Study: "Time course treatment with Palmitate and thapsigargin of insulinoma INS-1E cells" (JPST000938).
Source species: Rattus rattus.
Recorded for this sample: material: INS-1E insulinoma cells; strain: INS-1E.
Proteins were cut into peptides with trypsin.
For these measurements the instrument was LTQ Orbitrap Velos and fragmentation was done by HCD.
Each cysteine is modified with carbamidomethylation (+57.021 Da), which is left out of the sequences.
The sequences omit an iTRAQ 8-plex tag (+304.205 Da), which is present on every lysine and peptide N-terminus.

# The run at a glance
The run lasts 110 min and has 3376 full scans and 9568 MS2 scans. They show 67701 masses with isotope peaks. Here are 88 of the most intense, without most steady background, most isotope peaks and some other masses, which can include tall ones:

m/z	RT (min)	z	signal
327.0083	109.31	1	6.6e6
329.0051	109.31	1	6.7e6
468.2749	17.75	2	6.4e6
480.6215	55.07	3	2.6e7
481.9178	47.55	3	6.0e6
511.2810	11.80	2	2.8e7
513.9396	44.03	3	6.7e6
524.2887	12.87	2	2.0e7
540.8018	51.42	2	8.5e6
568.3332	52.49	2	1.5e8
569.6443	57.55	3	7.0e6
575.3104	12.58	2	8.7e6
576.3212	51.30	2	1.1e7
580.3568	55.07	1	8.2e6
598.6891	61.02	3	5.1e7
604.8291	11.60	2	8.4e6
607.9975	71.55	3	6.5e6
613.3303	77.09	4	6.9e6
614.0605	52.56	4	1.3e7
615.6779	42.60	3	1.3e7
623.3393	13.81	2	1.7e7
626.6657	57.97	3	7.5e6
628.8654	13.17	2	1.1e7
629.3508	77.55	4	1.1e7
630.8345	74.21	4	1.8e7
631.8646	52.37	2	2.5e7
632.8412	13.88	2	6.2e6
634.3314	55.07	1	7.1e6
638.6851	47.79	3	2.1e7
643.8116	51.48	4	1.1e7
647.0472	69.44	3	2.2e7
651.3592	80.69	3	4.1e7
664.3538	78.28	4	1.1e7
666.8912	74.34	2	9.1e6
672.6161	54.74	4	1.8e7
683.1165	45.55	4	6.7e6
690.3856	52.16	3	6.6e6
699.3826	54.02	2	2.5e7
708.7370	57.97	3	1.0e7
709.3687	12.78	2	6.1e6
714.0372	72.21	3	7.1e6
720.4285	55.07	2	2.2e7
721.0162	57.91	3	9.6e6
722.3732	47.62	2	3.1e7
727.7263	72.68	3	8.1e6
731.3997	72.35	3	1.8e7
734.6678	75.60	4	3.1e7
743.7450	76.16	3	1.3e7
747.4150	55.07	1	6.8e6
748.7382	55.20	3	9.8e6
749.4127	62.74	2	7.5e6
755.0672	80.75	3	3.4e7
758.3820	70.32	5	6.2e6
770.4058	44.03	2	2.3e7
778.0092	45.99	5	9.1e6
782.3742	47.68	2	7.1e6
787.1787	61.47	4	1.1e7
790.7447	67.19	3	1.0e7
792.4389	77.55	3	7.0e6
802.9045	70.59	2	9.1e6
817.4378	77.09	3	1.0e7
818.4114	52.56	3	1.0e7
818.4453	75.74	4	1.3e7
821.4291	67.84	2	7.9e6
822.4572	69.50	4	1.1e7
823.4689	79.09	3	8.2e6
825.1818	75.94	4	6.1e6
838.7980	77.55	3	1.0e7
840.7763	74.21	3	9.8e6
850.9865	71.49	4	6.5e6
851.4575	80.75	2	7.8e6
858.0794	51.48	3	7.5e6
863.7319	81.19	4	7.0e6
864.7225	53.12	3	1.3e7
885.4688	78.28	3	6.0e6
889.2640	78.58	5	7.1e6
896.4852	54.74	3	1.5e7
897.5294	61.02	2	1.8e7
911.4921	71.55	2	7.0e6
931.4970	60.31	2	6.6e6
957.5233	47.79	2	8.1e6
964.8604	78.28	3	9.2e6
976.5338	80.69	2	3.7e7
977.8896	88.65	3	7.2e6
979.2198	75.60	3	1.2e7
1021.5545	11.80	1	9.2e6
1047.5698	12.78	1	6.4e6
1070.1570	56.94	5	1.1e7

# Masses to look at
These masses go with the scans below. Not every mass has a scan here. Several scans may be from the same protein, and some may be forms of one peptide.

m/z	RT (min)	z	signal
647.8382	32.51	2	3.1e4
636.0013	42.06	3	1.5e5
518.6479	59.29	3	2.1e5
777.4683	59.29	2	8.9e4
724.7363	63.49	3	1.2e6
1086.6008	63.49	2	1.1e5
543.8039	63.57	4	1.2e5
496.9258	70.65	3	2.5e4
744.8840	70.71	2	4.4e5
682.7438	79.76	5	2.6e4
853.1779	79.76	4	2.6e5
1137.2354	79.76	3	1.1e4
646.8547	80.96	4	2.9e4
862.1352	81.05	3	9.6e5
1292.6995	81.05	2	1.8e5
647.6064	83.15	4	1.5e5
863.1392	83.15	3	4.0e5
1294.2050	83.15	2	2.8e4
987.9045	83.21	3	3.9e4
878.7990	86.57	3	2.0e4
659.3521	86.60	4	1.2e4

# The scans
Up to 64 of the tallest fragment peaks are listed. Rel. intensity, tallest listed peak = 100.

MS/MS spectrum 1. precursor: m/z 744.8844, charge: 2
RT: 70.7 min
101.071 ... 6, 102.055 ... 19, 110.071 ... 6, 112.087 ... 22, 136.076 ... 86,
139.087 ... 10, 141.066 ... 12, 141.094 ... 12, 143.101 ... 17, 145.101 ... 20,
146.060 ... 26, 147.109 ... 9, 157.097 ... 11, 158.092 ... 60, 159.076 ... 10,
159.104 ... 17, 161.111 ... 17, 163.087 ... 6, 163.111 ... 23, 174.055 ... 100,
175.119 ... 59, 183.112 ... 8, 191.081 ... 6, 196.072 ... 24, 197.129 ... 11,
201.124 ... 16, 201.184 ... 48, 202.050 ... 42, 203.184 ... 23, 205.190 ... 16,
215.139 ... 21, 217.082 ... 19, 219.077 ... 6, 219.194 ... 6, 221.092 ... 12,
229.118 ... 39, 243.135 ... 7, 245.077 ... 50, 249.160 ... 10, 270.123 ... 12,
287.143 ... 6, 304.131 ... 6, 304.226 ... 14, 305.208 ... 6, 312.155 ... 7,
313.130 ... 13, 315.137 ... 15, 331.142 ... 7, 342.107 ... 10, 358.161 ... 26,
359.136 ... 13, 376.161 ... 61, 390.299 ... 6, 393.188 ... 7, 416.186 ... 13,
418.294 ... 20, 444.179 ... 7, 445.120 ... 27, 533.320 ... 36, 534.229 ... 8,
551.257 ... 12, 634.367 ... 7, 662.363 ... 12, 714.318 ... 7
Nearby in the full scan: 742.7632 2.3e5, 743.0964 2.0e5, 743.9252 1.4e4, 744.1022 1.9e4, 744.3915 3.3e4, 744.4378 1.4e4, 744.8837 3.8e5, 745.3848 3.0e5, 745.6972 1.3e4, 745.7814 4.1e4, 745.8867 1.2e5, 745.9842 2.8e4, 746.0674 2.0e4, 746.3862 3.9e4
Labelled peaks: [(175.119, "y1+ +R"), (393.188, "y2+ +W[Dioxidation]"), (551.257, "y4+ +GT"), (714.318, "y5+ +Y"), (418.294, "b1+ +L"), (533.320, "b2+ +D"), (662.363, "b3+ +E"), (158.092, "y1-NH3+"), (376.161, "y2-NH3+"), (534.229, "y4-NH3+"), (390.299, "a1+"), (634.367, "a3+"), (358.161, "internal DEL"), (102.055, "imm. E"), (112.087, "imm. R-NH3"), (136.076, "imm. Y"), (305.208, "whole tag")]
Matches:
1) LDELYGTW[Dioxidation]R | fairly high
Protein: Large ribosomal subunit protein uL4 (Rpl4, P50878, Rattus norvegicus)

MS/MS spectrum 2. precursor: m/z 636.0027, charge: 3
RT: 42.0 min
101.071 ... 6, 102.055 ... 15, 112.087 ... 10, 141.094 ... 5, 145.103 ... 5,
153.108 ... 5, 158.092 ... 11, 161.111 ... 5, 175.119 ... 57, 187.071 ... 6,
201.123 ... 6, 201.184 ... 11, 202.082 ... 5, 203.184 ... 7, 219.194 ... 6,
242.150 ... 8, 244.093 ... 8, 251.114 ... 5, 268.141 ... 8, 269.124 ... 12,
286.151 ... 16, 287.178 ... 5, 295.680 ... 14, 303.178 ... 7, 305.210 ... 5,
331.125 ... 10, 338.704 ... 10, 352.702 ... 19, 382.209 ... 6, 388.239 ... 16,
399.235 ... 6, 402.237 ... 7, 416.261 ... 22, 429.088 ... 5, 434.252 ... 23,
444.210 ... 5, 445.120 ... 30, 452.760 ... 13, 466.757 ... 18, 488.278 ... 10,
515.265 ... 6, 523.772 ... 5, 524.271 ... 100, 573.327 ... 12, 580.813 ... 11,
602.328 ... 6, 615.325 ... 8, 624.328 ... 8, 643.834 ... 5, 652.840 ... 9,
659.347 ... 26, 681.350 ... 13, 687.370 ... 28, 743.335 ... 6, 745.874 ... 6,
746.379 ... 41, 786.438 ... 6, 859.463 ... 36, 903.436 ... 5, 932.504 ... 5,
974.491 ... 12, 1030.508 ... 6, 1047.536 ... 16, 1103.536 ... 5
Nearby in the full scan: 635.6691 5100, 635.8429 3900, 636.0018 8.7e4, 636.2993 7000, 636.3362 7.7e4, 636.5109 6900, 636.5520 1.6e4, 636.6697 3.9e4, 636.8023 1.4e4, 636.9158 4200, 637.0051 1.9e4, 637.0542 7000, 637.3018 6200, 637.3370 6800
Labelled peaks: [(175.119, "y1+ +R"), (303.178, "y2+ +Q"), (416.261, "y3+ +L"), (602.328, "y5+ +GE"), (659.347, "y6+ +G"), (746.379, "y7+ +S"), (859.463, "y8+ +L"), (974.491, "y9+ +D"), (1103.536, "y10+ +E"), (434.252, "b1+ +E"), (295.680, "b2++ +R"), (352.702, "b3++ +N"), (402.237, "b4++ +V"), (932.504, "b5+ +E"), (466.757, "b5++"), (1047.536, "b6+ +D"), (524.271, "b6++"), (580.813, "b7++ +L"), (624.328, "b8++ +S"), (652.840, "b9++ +G"), (681.350, "b10++ +G"), (745.874, "b11++ +E"), (158.092, "y1-NH3+"), (286.151, "y2-NH3+"), (399.235, "y3-NH3+"), (573.327, "b2-NH3+"), (687.370, "b3-NH3+"), (786.438, "b4-NH3+"), (1030.508, "b6-NH3+"), (515.265, "b6-H2O++"), (615.325, "b8-H2O++"), (643.834, "b9-H2O++"), (187.071, "internal GE"), (201.123, "internal LS"), (202.082, "internal SGG"), (242.150, "internal LQ"), (244.093, "internal GGE"), (331.125, "internal SGGE"), (101.071, "imm. Q"), (102.055, "imm. E"), (112.087, "imm. R-NH3"), (305.210, "whole tag")]
Matches:
1) ERNVEDLSGGELQR | high
Protein: ATP-binding cassette sub-family E member 1 (Abce1, A6IYH8, Rattus norvegicus)

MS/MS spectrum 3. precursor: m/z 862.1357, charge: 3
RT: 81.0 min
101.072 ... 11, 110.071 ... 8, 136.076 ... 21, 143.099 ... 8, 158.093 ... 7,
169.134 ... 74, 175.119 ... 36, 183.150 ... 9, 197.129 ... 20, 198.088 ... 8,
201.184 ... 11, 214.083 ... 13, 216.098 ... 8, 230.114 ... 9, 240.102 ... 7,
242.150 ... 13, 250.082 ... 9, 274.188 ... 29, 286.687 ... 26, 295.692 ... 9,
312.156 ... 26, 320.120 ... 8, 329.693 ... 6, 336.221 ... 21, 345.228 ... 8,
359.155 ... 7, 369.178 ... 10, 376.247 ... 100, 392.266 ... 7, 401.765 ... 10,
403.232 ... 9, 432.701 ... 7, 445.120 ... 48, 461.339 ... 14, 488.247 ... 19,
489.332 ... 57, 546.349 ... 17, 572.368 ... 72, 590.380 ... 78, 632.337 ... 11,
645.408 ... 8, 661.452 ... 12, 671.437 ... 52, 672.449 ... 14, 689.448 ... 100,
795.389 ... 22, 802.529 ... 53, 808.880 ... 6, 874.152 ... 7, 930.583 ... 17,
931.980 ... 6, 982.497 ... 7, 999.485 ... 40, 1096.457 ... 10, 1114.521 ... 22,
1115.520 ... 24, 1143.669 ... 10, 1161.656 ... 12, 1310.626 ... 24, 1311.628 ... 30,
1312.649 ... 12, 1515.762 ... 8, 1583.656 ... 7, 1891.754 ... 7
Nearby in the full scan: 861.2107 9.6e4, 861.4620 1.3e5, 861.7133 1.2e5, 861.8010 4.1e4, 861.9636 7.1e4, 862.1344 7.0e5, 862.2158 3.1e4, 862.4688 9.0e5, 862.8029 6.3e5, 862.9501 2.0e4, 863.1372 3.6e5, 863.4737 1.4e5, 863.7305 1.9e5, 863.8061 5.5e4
Labelled peaks: [(175.119, "y1+ +R"), (274.188, "y2+ +V"), (403.232, "y3+ +E"), (632.337, "y5+ +TQ"), (795.389, "y6+ +Y"), (999.485, "y8+ +GF"), (1114.521, "y9+ +D"), (1310.626, "y11+ +PV"), (376.247, "b1+ +A"), (489.332, "b2+ +I"), (590.380, "b3+ +T"), (689.448, "b4+ +V"), (802.529, "b5+ +L"), (930.583, "b6+ +Q"), (1161.656, "b9+ +SSG"), (158.093, "y1-NH3+"), (572.368, "b3-H2O+"), (671.437, "b4-H2O+"), (1143.669, "b9-H2O+"), (461.339, "a2+"), (661.452, "a4+"), (169.134, "internal PV-CO"), (197.129, "internal PV"), (198.088, "internal QS-H2O"), (216.098, "internal QS"), (230.114, "internal TQ"), (242.150, "internal LQ"), (312.156, "internal PVD"), (320.120, "internal DGF"), (359.155, "internal TQE"), (369.178, "internal PVDG"), (101.072, "imm. Q"), (136.076, "imm. Y"), (672.449, "b4-H2O+ iso1"), (1115.520, "y9+ iso1"), (1311.628, "y11+ iso1"), (1312.649, "y11+ iso2")]
Matches:
1) AITVLQSSGLPVDGFYTQEVR | high
Protein: Nucleoside-triphosphatase, cancer-related (Ntpcr, A0A8I6GIM3, Rattus norvegicus)

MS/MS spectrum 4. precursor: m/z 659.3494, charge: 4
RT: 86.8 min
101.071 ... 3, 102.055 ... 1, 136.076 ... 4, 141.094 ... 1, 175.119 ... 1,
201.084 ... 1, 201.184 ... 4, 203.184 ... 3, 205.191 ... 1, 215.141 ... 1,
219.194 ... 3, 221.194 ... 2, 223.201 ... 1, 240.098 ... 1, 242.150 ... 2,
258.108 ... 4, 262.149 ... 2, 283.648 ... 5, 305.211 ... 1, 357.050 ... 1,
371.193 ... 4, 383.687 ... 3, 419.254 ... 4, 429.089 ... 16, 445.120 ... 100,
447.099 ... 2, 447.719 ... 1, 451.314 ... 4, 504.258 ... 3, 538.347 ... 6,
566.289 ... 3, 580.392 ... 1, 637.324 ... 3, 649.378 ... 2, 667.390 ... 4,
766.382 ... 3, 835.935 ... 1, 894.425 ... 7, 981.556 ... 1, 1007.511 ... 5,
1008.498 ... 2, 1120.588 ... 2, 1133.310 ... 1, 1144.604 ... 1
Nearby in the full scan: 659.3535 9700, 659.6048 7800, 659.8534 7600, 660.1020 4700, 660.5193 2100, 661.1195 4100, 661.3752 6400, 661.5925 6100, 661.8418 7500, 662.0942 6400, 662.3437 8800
Labelled peaks: [(451.314, "y1+ +K"), (538.347, "y2+ +S"), (667.390, "y3+ +Q[Deamidated]"), (981.556, "y6+ +SQV"), (1144.604, "y7+ +Y"), (419.254, "b1+ +N"), (566.289, "b2+ +M[Oxidation]"), (637.324, "b3+ +A"), (894.425, "b5+ +EQ"), (1007.511, "b6+ +I"), (1120.588, "b7+ +I"), (649.378, "y3-H2O+"), (371.193, "internal EQI"), (101.071, "imm. Q"), (102.055, "imm. E"), (136.076, "imm. Y"), (305.211, "whole tag"), (1008.498, "b6+ iso1")]
Matches:
1) NM[Oxidation]AEQIIQEIYSQVQ[Deamidated]SK | fairly high
Protein: Transketolase (Tkt, P50137, Rattus norvegicus)

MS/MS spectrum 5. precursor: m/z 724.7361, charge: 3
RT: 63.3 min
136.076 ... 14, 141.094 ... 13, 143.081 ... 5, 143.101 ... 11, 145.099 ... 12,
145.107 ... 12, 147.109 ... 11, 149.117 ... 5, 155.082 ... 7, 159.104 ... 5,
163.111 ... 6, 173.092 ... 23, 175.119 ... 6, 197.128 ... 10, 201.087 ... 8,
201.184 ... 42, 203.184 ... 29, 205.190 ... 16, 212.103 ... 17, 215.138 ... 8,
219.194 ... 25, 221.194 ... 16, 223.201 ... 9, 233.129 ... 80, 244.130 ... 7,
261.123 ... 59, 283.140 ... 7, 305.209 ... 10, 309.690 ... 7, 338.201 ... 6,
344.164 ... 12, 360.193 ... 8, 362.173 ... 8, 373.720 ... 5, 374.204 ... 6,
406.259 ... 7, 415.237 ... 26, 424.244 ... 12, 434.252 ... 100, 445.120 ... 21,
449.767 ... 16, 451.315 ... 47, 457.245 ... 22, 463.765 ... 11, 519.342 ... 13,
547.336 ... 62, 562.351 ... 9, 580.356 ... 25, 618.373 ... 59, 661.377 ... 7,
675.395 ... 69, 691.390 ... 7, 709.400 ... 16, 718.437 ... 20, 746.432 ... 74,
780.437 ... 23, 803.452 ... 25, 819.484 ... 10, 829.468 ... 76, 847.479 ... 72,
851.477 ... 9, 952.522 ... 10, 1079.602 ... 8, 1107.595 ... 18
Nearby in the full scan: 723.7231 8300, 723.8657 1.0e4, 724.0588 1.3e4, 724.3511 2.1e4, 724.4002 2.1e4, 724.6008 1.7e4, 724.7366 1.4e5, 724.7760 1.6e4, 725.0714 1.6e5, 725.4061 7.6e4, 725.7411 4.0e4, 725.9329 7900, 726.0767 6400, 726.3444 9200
Labelled peaks: [(451.315, "y1+ +K"), (580.356, "y2+ +E"), (709.400, "y3+ +E"), (780.437, "y4+ +A"), (851.477, "y5+ +A"), (952.522, "y6+ +T"), (434.252, "b1+ +E"), (547.336, "b2+ +I"), (618.373, "b3+ +A"), (675.395, "b4+ +G"), (746.432, "b5+ +A"), (847.479, "b6+ +T"), (1107.595, "b8+ +PY"), (562.351, "y2-H2O+"), (691.390, "y3-H2O+"), (829.468, "b6-H2O+"), (406.259, "a1+"), (519.342, "a2+"), (718.437, "a5+"), (819.484, "a6+"), (1079.602, "a8+"), (143.081, "internal AA"), (145.099, "internal AT-CO"), (155.082, "internal AT-H2O"), (173.092, "internal AT"), (197.128, "internal IT-H2O"), (201.087, "internal AE"), (215.138, "internal IT"), (233.129, "internal PY-CO"), (244.130, "internal TAA"), (261.123, "internal PY"), (344.164, "internal TPY-H2O"), (362.173, "internal TPY"), (374.204, "internal PYI"), (136.076, "imm. Y"), (305.209, "whole tag")]
Matches:
1) EIAGATPYITAAEEK | high
Protein: MICOS complex subunit Mic60 (Immt, Q3KR86, Rattus norvegicus)

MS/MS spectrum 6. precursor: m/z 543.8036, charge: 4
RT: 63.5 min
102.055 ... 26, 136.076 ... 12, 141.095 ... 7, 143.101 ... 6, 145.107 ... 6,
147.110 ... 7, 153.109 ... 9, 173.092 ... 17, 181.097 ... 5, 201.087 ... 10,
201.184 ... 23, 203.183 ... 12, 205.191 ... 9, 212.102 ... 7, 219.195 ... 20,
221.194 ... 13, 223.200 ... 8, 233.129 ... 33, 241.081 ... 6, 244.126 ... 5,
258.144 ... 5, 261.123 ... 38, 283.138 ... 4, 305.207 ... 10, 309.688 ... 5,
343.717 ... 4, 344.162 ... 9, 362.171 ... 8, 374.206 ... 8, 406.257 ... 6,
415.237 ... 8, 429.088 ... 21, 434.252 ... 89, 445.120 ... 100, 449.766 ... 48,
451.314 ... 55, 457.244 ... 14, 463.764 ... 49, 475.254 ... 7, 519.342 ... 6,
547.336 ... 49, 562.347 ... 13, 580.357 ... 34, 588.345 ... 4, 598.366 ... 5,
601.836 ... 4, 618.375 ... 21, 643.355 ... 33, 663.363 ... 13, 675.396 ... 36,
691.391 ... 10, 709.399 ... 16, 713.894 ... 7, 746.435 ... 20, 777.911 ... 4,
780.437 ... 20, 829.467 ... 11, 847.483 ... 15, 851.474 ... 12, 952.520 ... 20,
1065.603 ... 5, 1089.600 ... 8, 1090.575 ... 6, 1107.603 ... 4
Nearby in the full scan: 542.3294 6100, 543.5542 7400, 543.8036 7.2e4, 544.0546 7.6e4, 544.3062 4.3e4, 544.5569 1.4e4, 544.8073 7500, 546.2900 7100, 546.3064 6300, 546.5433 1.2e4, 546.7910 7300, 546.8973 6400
The same neutral mass as scan 5, in a different charge state and at about the same time. Recurring here: scan 5's b6+, b8+, y1+, y2+, y3+, y4+, y5+ and y6+.
Labelled peaks: [(451.314, "y1+ +K"), (580.357, "y2+ +E"), (709.399, "y3+ +E"), (780.437, "y4+ +A"), (851.474, "y5+ +A"), (952.520, "y6+ +T"), (1065.603, "y7+ +I"), (663.363, "y9++ +PY"), (713.894, "y10++ +T"), (777.911, "y12++ +GA"), (434.252, "b1+ +E"), (547.336, "b2+ +I"), (618.375, "b3+ +A"), (675.396, "b4+ +G"), (746.435, "b5+ +A"), (847.483, "b6+ +T"), (1107.603, "b8+ +PY"), (562.347, "y2-H2O+"), (691.391, "y3-H2O+"), (829.467, "b6-H2O+"), (406.257, "a1+"), (519.342, "a2+"), (173.092, "internal AT"), (201.087, "internal AE"), (233.129, "internal PY-CO"), (244.126, "internal TAA"), (261.123, "internal PY"), (344.162, "internal TPY-H2O"), (362.171, "internal TPY"), (374.206, "internal PYI"), (475.254, "internal TPYI"), (102.055, "imm. E"), (136.076, "imm. Y"), (305.207, "whole tag")]
Matches:
1) EIAGATPYITAAEEK | high
Protein: MICOS complex subunit Mic60 (Immt, Q3KR86, Rattus norvegicus)

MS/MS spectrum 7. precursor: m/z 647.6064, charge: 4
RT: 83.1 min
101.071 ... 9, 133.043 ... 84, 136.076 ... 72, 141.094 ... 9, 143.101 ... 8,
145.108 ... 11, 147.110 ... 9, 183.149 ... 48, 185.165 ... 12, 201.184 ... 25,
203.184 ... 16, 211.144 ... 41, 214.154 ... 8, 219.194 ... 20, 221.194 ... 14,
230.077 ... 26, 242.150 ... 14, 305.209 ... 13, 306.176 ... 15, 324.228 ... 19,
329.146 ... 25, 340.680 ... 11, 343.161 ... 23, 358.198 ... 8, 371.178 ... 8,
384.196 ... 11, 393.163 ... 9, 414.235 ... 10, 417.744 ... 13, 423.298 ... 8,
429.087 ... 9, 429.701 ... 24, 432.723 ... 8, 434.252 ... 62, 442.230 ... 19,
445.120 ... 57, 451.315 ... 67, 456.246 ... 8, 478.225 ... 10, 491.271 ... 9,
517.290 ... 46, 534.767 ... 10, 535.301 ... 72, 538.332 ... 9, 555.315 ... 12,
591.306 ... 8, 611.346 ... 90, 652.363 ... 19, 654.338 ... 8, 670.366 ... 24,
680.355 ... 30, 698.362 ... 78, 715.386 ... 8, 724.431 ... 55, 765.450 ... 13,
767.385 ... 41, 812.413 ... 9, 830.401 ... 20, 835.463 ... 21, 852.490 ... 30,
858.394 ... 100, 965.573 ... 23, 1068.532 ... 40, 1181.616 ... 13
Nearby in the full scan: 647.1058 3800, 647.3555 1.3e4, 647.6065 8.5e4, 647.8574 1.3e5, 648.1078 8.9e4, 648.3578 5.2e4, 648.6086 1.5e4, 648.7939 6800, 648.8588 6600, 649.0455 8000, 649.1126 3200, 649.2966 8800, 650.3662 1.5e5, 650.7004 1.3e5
Labelled peaks: [(451.315, "y1+ +K"), (611.346, "y2+ +C"), (306.176, "y2++"), (724.431, "y3+ +L"), (852.490, "y4+ +Q"), (965.573, "y5+ +L"), (434.252, "b1+ +E"), (535.301, "b2+ +T"), (698.362, "b3+ +Y"), (858.394, "b4+ +C"), (1068.532, "b6+ +PL"), (1181.616, "b7+ +I"), (835.463, "y4-NH3+"), (517.290, "b2-H2O+"), (680.355, "b3-H2O+"), (670.366, "a3+"), (830.401, "a4+"), (183.149, "internal PL-CO"), (211.144, "internal PL"), (214.154, "internal LQ-CO"), (230.077, "internal DN"), (242.150, "internal LQ"), (324.228, "internal PLI"), (329.146, "internal VDN"), (343.161, "internal DNL"), (371.178, "internal CPL"), (423.298, "internal PLIV"), (442.230, "internal IVDN"), (456.246, "internal DNLL"), (652.363, "internal PLIVDN"), (101.071, "imm. Q"), (133.043, "imm. C(cam)"), (136.076, "imm. Y"), (305.209, "whole tag")]
Matches:
1) ETYCPLIVDNLLQLCK | high
Protein: Large ribosomal subunit protein mL37 (Mrpl37, Q6AXT0, Rattus norvegicus)

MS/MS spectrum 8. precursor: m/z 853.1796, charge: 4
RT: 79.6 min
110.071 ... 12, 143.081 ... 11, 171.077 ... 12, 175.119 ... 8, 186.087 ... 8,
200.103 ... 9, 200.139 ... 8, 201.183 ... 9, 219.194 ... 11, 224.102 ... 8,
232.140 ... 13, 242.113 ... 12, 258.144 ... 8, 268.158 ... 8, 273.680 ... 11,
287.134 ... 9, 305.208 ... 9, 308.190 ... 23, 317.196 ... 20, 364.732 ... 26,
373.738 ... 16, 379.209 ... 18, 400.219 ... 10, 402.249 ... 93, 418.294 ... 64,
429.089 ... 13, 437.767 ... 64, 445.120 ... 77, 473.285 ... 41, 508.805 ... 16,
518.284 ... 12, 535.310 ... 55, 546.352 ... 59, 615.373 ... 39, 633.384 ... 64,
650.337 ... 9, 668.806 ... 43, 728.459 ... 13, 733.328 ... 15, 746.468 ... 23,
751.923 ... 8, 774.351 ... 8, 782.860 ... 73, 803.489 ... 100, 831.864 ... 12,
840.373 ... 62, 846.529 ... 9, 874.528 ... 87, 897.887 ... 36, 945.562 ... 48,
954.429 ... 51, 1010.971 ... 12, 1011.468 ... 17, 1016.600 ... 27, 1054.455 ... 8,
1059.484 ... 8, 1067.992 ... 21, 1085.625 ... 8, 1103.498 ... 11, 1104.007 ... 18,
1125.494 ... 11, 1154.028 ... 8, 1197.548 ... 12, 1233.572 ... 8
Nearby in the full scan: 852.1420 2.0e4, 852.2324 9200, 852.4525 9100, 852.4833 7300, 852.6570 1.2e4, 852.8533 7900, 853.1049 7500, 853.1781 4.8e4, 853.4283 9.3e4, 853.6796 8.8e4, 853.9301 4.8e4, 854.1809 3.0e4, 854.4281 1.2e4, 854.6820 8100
Labelled peaks: [(175.119, "y1+ +R"), (232.140, "y2+ +G"), (535.310, "y4+ +FR"), (268.158, "y4++"), (650.337, "y5+ +D"), (668.806, "y11++"), (733.328, "y12++ +E"), (782.860, "y13++ +V"), (840.373, "y14++ +D"), (897.887, "y15++ +D"), (954.429, "y16++ +L"), (1010.971, "y17++ +L"), (1067.992, "y18++ +N"), (1103.498, "y19++ +A"), (1154.028, "y20++ +T"), (1197.548, "y21++ +S"), (418.294, "b1+ +L"), (546.352, "b2+ +Q"), (633.384, "b3+ +S"), (746.468, "b4+ +L"), (803.489, "b5+ +G"), (874.528, "b6+ +A"), (945.562, "b7+ +A"), (1016.600, "b8+ +A"), (518.284, "y4-NH3+"), (1054.455, "y8-NH3+"), (1125.494, "y9-NH3+"), (774.351, "y13-NH3++"), (831.864, "y14-NH3++"), (1059.484, "y18-NH3++"), (615.373, "b3-H2O+"), (728.459, "b4-H2O+"), (1085.625, "b9-H2O+"), (846.529, "a6+"), (143.081, "internal AA"), (186.087, "internal AN"), (200.103, "internal GAA"), (258.144, "internal SLG"), (287.134, "internal TAN"), (400.219, "internal TANL"), (110.071, "imm. H"), (305.208, "whole tag"), (1011.468, "y17++ iso1"), (1104.007, "y19++ iso1")]
Matches:
1) LQSLGAAASTANLLDDVEGHAYEEDFRGR | high
Protein: CUE domain containing 1 (Cuedc1, Q5PQP8, Rattus norvegicus)

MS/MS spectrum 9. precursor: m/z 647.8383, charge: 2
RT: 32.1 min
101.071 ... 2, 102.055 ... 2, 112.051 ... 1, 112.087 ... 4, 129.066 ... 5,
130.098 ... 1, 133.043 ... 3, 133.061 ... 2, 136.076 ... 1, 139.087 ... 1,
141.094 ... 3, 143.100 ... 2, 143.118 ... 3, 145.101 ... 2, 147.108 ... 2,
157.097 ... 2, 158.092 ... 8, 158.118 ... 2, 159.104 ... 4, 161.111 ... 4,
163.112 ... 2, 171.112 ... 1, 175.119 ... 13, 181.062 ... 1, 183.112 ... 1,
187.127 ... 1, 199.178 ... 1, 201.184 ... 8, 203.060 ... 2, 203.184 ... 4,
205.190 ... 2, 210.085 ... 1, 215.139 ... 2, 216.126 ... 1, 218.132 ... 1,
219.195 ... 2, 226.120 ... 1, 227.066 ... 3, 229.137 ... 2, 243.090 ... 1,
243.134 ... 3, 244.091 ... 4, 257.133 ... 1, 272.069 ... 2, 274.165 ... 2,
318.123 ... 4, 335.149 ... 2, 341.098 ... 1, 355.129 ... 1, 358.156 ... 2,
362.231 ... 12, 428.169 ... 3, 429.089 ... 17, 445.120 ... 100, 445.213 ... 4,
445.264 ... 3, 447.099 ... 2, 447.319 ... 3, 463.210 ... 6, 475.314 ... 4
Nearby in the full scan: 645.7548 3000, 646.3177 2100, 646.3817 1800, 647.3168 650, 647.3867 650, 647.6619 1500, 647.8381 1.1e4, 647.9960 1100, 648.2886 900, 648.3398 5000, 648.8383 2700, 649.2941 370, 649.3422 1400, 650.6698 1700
Labelled peaks: [(175.119, "y1+ +R"), (335.149, "y2+ +C"), (463.210, "y3+ +Q"), (362.231, "b1+ +G"), (475.314, "b2+ +I"), (158.092, "y1-NH3+"), (318.123, "y2-NH3+"), (447.319, "a2+"), (101.071, "imm. Q"), (102.055, "imm. E"), (112.087, "imm. R-NH3"), (133.043, "imm. C(cam)")]
Matches:
1) GILEDQCR | high
Protein: Probable inactive tRNA-specific adenosine deaminase-like protein 3 (Adat3, Q561R2, Rattus norvegicus)

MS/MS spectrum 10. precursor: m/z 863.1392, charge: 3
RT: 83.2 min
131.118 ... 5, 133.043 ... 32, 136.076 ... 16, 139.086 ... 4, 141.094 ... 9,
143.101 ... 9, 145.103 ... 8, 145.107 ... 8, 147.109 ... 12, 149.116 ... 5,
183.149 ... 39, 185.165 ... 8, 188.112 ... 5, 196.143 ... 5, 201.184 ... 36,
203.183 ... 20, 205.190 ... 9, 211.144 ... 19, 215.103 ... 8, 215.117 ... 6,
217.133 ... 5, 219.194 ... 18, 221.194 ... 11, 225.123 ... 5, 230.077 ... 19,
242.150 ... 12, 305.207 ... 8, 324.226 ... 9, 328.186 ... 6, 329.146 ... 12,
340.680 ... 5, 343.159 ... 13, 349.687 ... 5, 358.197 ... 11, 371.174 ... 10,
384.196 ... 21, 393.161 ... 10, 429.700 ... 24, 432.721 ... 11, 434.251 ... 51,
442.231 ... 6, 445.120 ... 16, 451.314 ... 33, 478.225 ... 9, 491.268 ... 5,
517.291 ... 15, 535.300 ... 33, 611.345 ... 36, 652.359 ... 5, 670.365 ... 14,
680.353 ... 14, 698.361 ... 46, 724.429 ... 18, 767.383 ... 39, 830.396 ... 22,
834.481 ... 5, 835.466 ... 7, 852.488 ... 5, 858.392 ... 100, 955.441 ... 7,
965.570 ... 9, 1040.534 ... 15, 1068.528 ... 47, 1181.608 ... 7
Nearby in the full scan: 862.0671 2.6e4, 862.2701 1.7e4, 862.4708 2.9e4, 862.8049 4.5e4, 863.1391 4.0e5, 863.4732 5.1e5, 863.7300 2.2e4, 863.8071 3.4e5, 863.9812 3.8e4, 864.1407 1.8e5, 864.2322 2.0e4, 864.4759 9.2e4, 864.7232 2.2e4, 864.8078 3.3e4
Same neutral mass as scan 7, at another charge and at about the same time. The peaks in common include that scan's b4+, b6+, b7+, y1+, y2+, y3+, y4+ and y5+.
Labelled peaks: [(451.314, "y1+ +K"), (611.345, "y2+ +C"), (724.429, "y3+ +L"), (852.488, "y4+ +Q"), (965.570, "y5+ +L"), (434.251, "b1+ +E"), (535.300, "b2+ +T"), (698.361, "b3+ +Y"), (858.392, "b4+ +C"), (955.441, "b5+ +P"), (1068.528, "b6+ +L"), (1181.608, "b7+ +I"), (834.481, "y4-H2O+"), (835.466, "y4-NH3+"), (517.291, "b2-H2O+"), (680.353, "b3-H2O+"), (670.365, "a3+"), (830.396, "a4+"), (1040.534, "a6+"), (183.149, "internal PL-CO"), (211.144, "internal PL"), (215.103, "internal VD"), (230.077, "internal DN"), (242.150, "internal LQ"), (324.226, "internal PLI"), (328.186, "internal IVD"), (329.146, "internal VDN"), (343.159, "internal DNL"), (371.174, "internal CPL"), (442.231, "internal IVDN"), (652.359, "internal PLIVDN"), (133.043, "imm. C(cam)"), (136.076, "imm. Y"), (305.207, "whole tag")]
Matches:
1) ETYCPLIVDNLLQLCK | high
Protein: Large ribosomal subunit protein mL37 (Mrpl37, Q6AXT0, Rattus norvegicus)

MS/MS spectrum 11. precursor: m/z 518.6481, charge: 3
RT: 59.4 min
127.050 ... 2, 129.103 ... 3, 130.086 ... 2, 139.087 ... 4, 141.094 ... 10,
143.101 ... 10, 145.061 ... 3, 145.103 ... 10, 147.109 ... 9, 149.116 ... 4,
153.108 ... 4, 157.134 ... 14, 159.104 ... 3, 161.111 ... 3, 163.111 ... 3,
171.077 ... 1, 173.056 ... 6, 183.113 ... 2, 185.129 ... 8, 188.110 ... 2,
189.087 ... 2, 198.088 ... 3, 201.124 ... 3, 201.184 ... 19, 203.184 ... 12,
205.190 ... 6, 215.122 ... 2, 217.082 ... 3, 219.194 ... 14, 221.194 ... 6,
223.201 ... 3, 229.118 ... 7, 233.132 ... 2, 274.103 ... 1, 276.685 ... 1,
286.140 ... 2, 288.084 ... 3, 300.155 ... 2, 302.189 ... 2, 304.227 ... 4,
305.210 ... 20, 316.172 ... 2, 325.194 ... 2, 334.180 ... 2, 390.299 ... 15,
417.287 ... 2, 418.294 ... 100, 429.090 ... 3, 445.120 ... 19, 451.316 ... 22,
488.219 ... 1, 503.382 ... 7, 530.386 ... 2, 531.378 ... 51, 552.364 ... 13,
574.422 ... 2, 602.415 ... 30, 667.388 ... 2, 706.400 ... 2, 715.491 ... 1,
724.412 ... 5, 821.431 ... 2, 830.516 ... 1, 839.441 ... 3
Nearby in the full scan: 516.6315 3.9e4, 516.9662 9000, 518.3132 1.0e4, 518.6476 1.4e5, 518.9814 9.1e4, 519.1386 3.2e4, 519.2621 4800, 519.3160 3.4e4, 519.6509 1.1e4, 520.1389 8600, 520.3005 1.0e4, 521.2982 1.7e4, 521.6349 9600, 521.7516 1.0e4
Labelled peaks: [(451.316, "y1+ +K"), (552.364, "y2+ +T"), (276.685, "y2++"), (667.388, "y3+ +D"), (724.412, "y4+ +G"), (839.441, "y5+ +D"), (418.294, "b1+ +I"), (531.378, "b2+ +I"), (602.415, "b3+ +A"), (715.491, "b4+ +L"), (830.516, "b5+ +D"), (325.194, "y3-H2O++"), (706.400, "y4-H2O+"), (821.431, "y5-H2O+"), (390.299, "a1+"), (503.382, "a2+"), (574.422, "a3+"), (145.061, "internal DG-CO"), (157.134, "internal IA-CO"), (173.056, "internal DG"), (185.129, "internal IA"), (189.087, "internal DT-CO"), (201.124, "internal LD-CO"), (217.082, "internal DT"), (229.118, "internal LD"), (274.103, "internal GDT"), (286.140, "internal LDG"), (288.084, "internal DGD"), (300.155, "internal ALD"), (305.210, "whole tag")]
Matches:
1) IIALDGDTK | high
Protein: Transketolase (Tkt, P50137, Rattus norvegicus)

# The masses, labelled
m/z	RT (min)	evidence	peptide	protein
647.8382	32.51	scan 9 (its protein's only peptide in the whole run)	GILEDQCR	Adat3 (rests on one peptide)
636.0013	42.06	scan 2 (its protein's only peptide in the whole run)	ERNVEDLSGGELQR	Abce1 (rests on one peptide)
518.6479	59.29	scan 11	IIALDGDTK	Tkt
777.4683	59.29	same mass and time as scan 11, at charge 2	IIALDGDTK	Tkt
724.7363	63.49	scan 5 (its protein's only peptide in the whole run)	EIAGATPYITAAEEK	Immt (rests on one peptide)
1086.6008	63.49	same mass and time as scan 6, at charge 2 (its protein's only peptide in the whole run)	EIAGATPYITAAEEK	Immt (rests on one peptide)
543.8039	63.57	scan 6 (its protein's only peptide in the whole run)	EIAGATPYITAAEEK	Immt (rests on one peptide)
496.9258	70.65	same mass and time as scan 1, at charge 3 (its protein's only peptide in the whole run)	LDELYGTW[Dioxidation]R	Rpl4 (rests on one peptide)
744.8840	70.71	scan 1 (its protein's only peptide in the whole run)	LDELYGTW[Dioxidation]R	Rpl4 (rests on one peptide)
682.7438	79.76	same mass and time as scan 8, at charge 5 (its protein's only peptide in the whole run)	LQSLGAAASTANLLDDVEGHAYEEDFRGR	Cuedc1 (rests on one peptide)
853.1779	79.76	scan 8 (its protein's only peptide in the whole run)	LQSLGAAASTANLLDDVEGHAYEEDFRGR	Cuedc1 (rests on one peptide)
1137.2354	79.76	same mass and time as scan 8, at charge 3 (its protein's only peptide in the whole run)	LQSLGAAASTANLLDDVEGHAYEEDFRGR	Cuedc1 (rests on one peptide)
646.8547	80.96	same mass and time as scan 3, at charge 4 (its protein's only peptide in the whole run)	AITVLQSSGLPVDGFYTQEVR	Ntpcr (rests on one peptide)
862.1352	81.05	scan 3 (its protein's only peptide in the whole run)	AITVLQSSGLPVDGFYTQEVR	Ntpcr (rests on one peptide)
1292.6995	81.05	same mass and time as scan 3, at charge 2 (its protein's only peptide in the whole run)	AITVLQSSGLPVDGFYTQEVR	Ntpcr (rests on one peptide)
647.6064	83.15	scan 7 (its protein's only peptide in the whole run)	ETYCPLIVDNLLQLCK	Mrpl37 (rests on one peptide)
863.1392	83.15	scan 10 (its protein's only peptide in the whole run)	ETYCPLIVDNLLQLCK	Mrpl37 (rests on one peptide)
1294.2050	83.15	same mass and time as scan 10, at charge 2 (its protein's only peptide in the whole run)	ETYCPLIVDNLLQLCK	Mrpl37 (rests on one peptide)
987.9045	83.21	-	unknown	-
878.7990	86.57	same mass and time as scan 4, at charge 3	NM[Oxidation]AEQIIQEIYSQVQ[Deamidated]SK	Tkt
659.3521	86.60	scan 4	NM[Oxidation]AEQIIQEIYSQVQ[Deamidated]SK	Tkt

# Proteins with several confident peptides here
- Scans 4 and 11: 2 peptides of Transketolase (Tkt, P50137, Rattus norvegicus). These scans cover residues 265-281 and 335-343 of its 623 residues.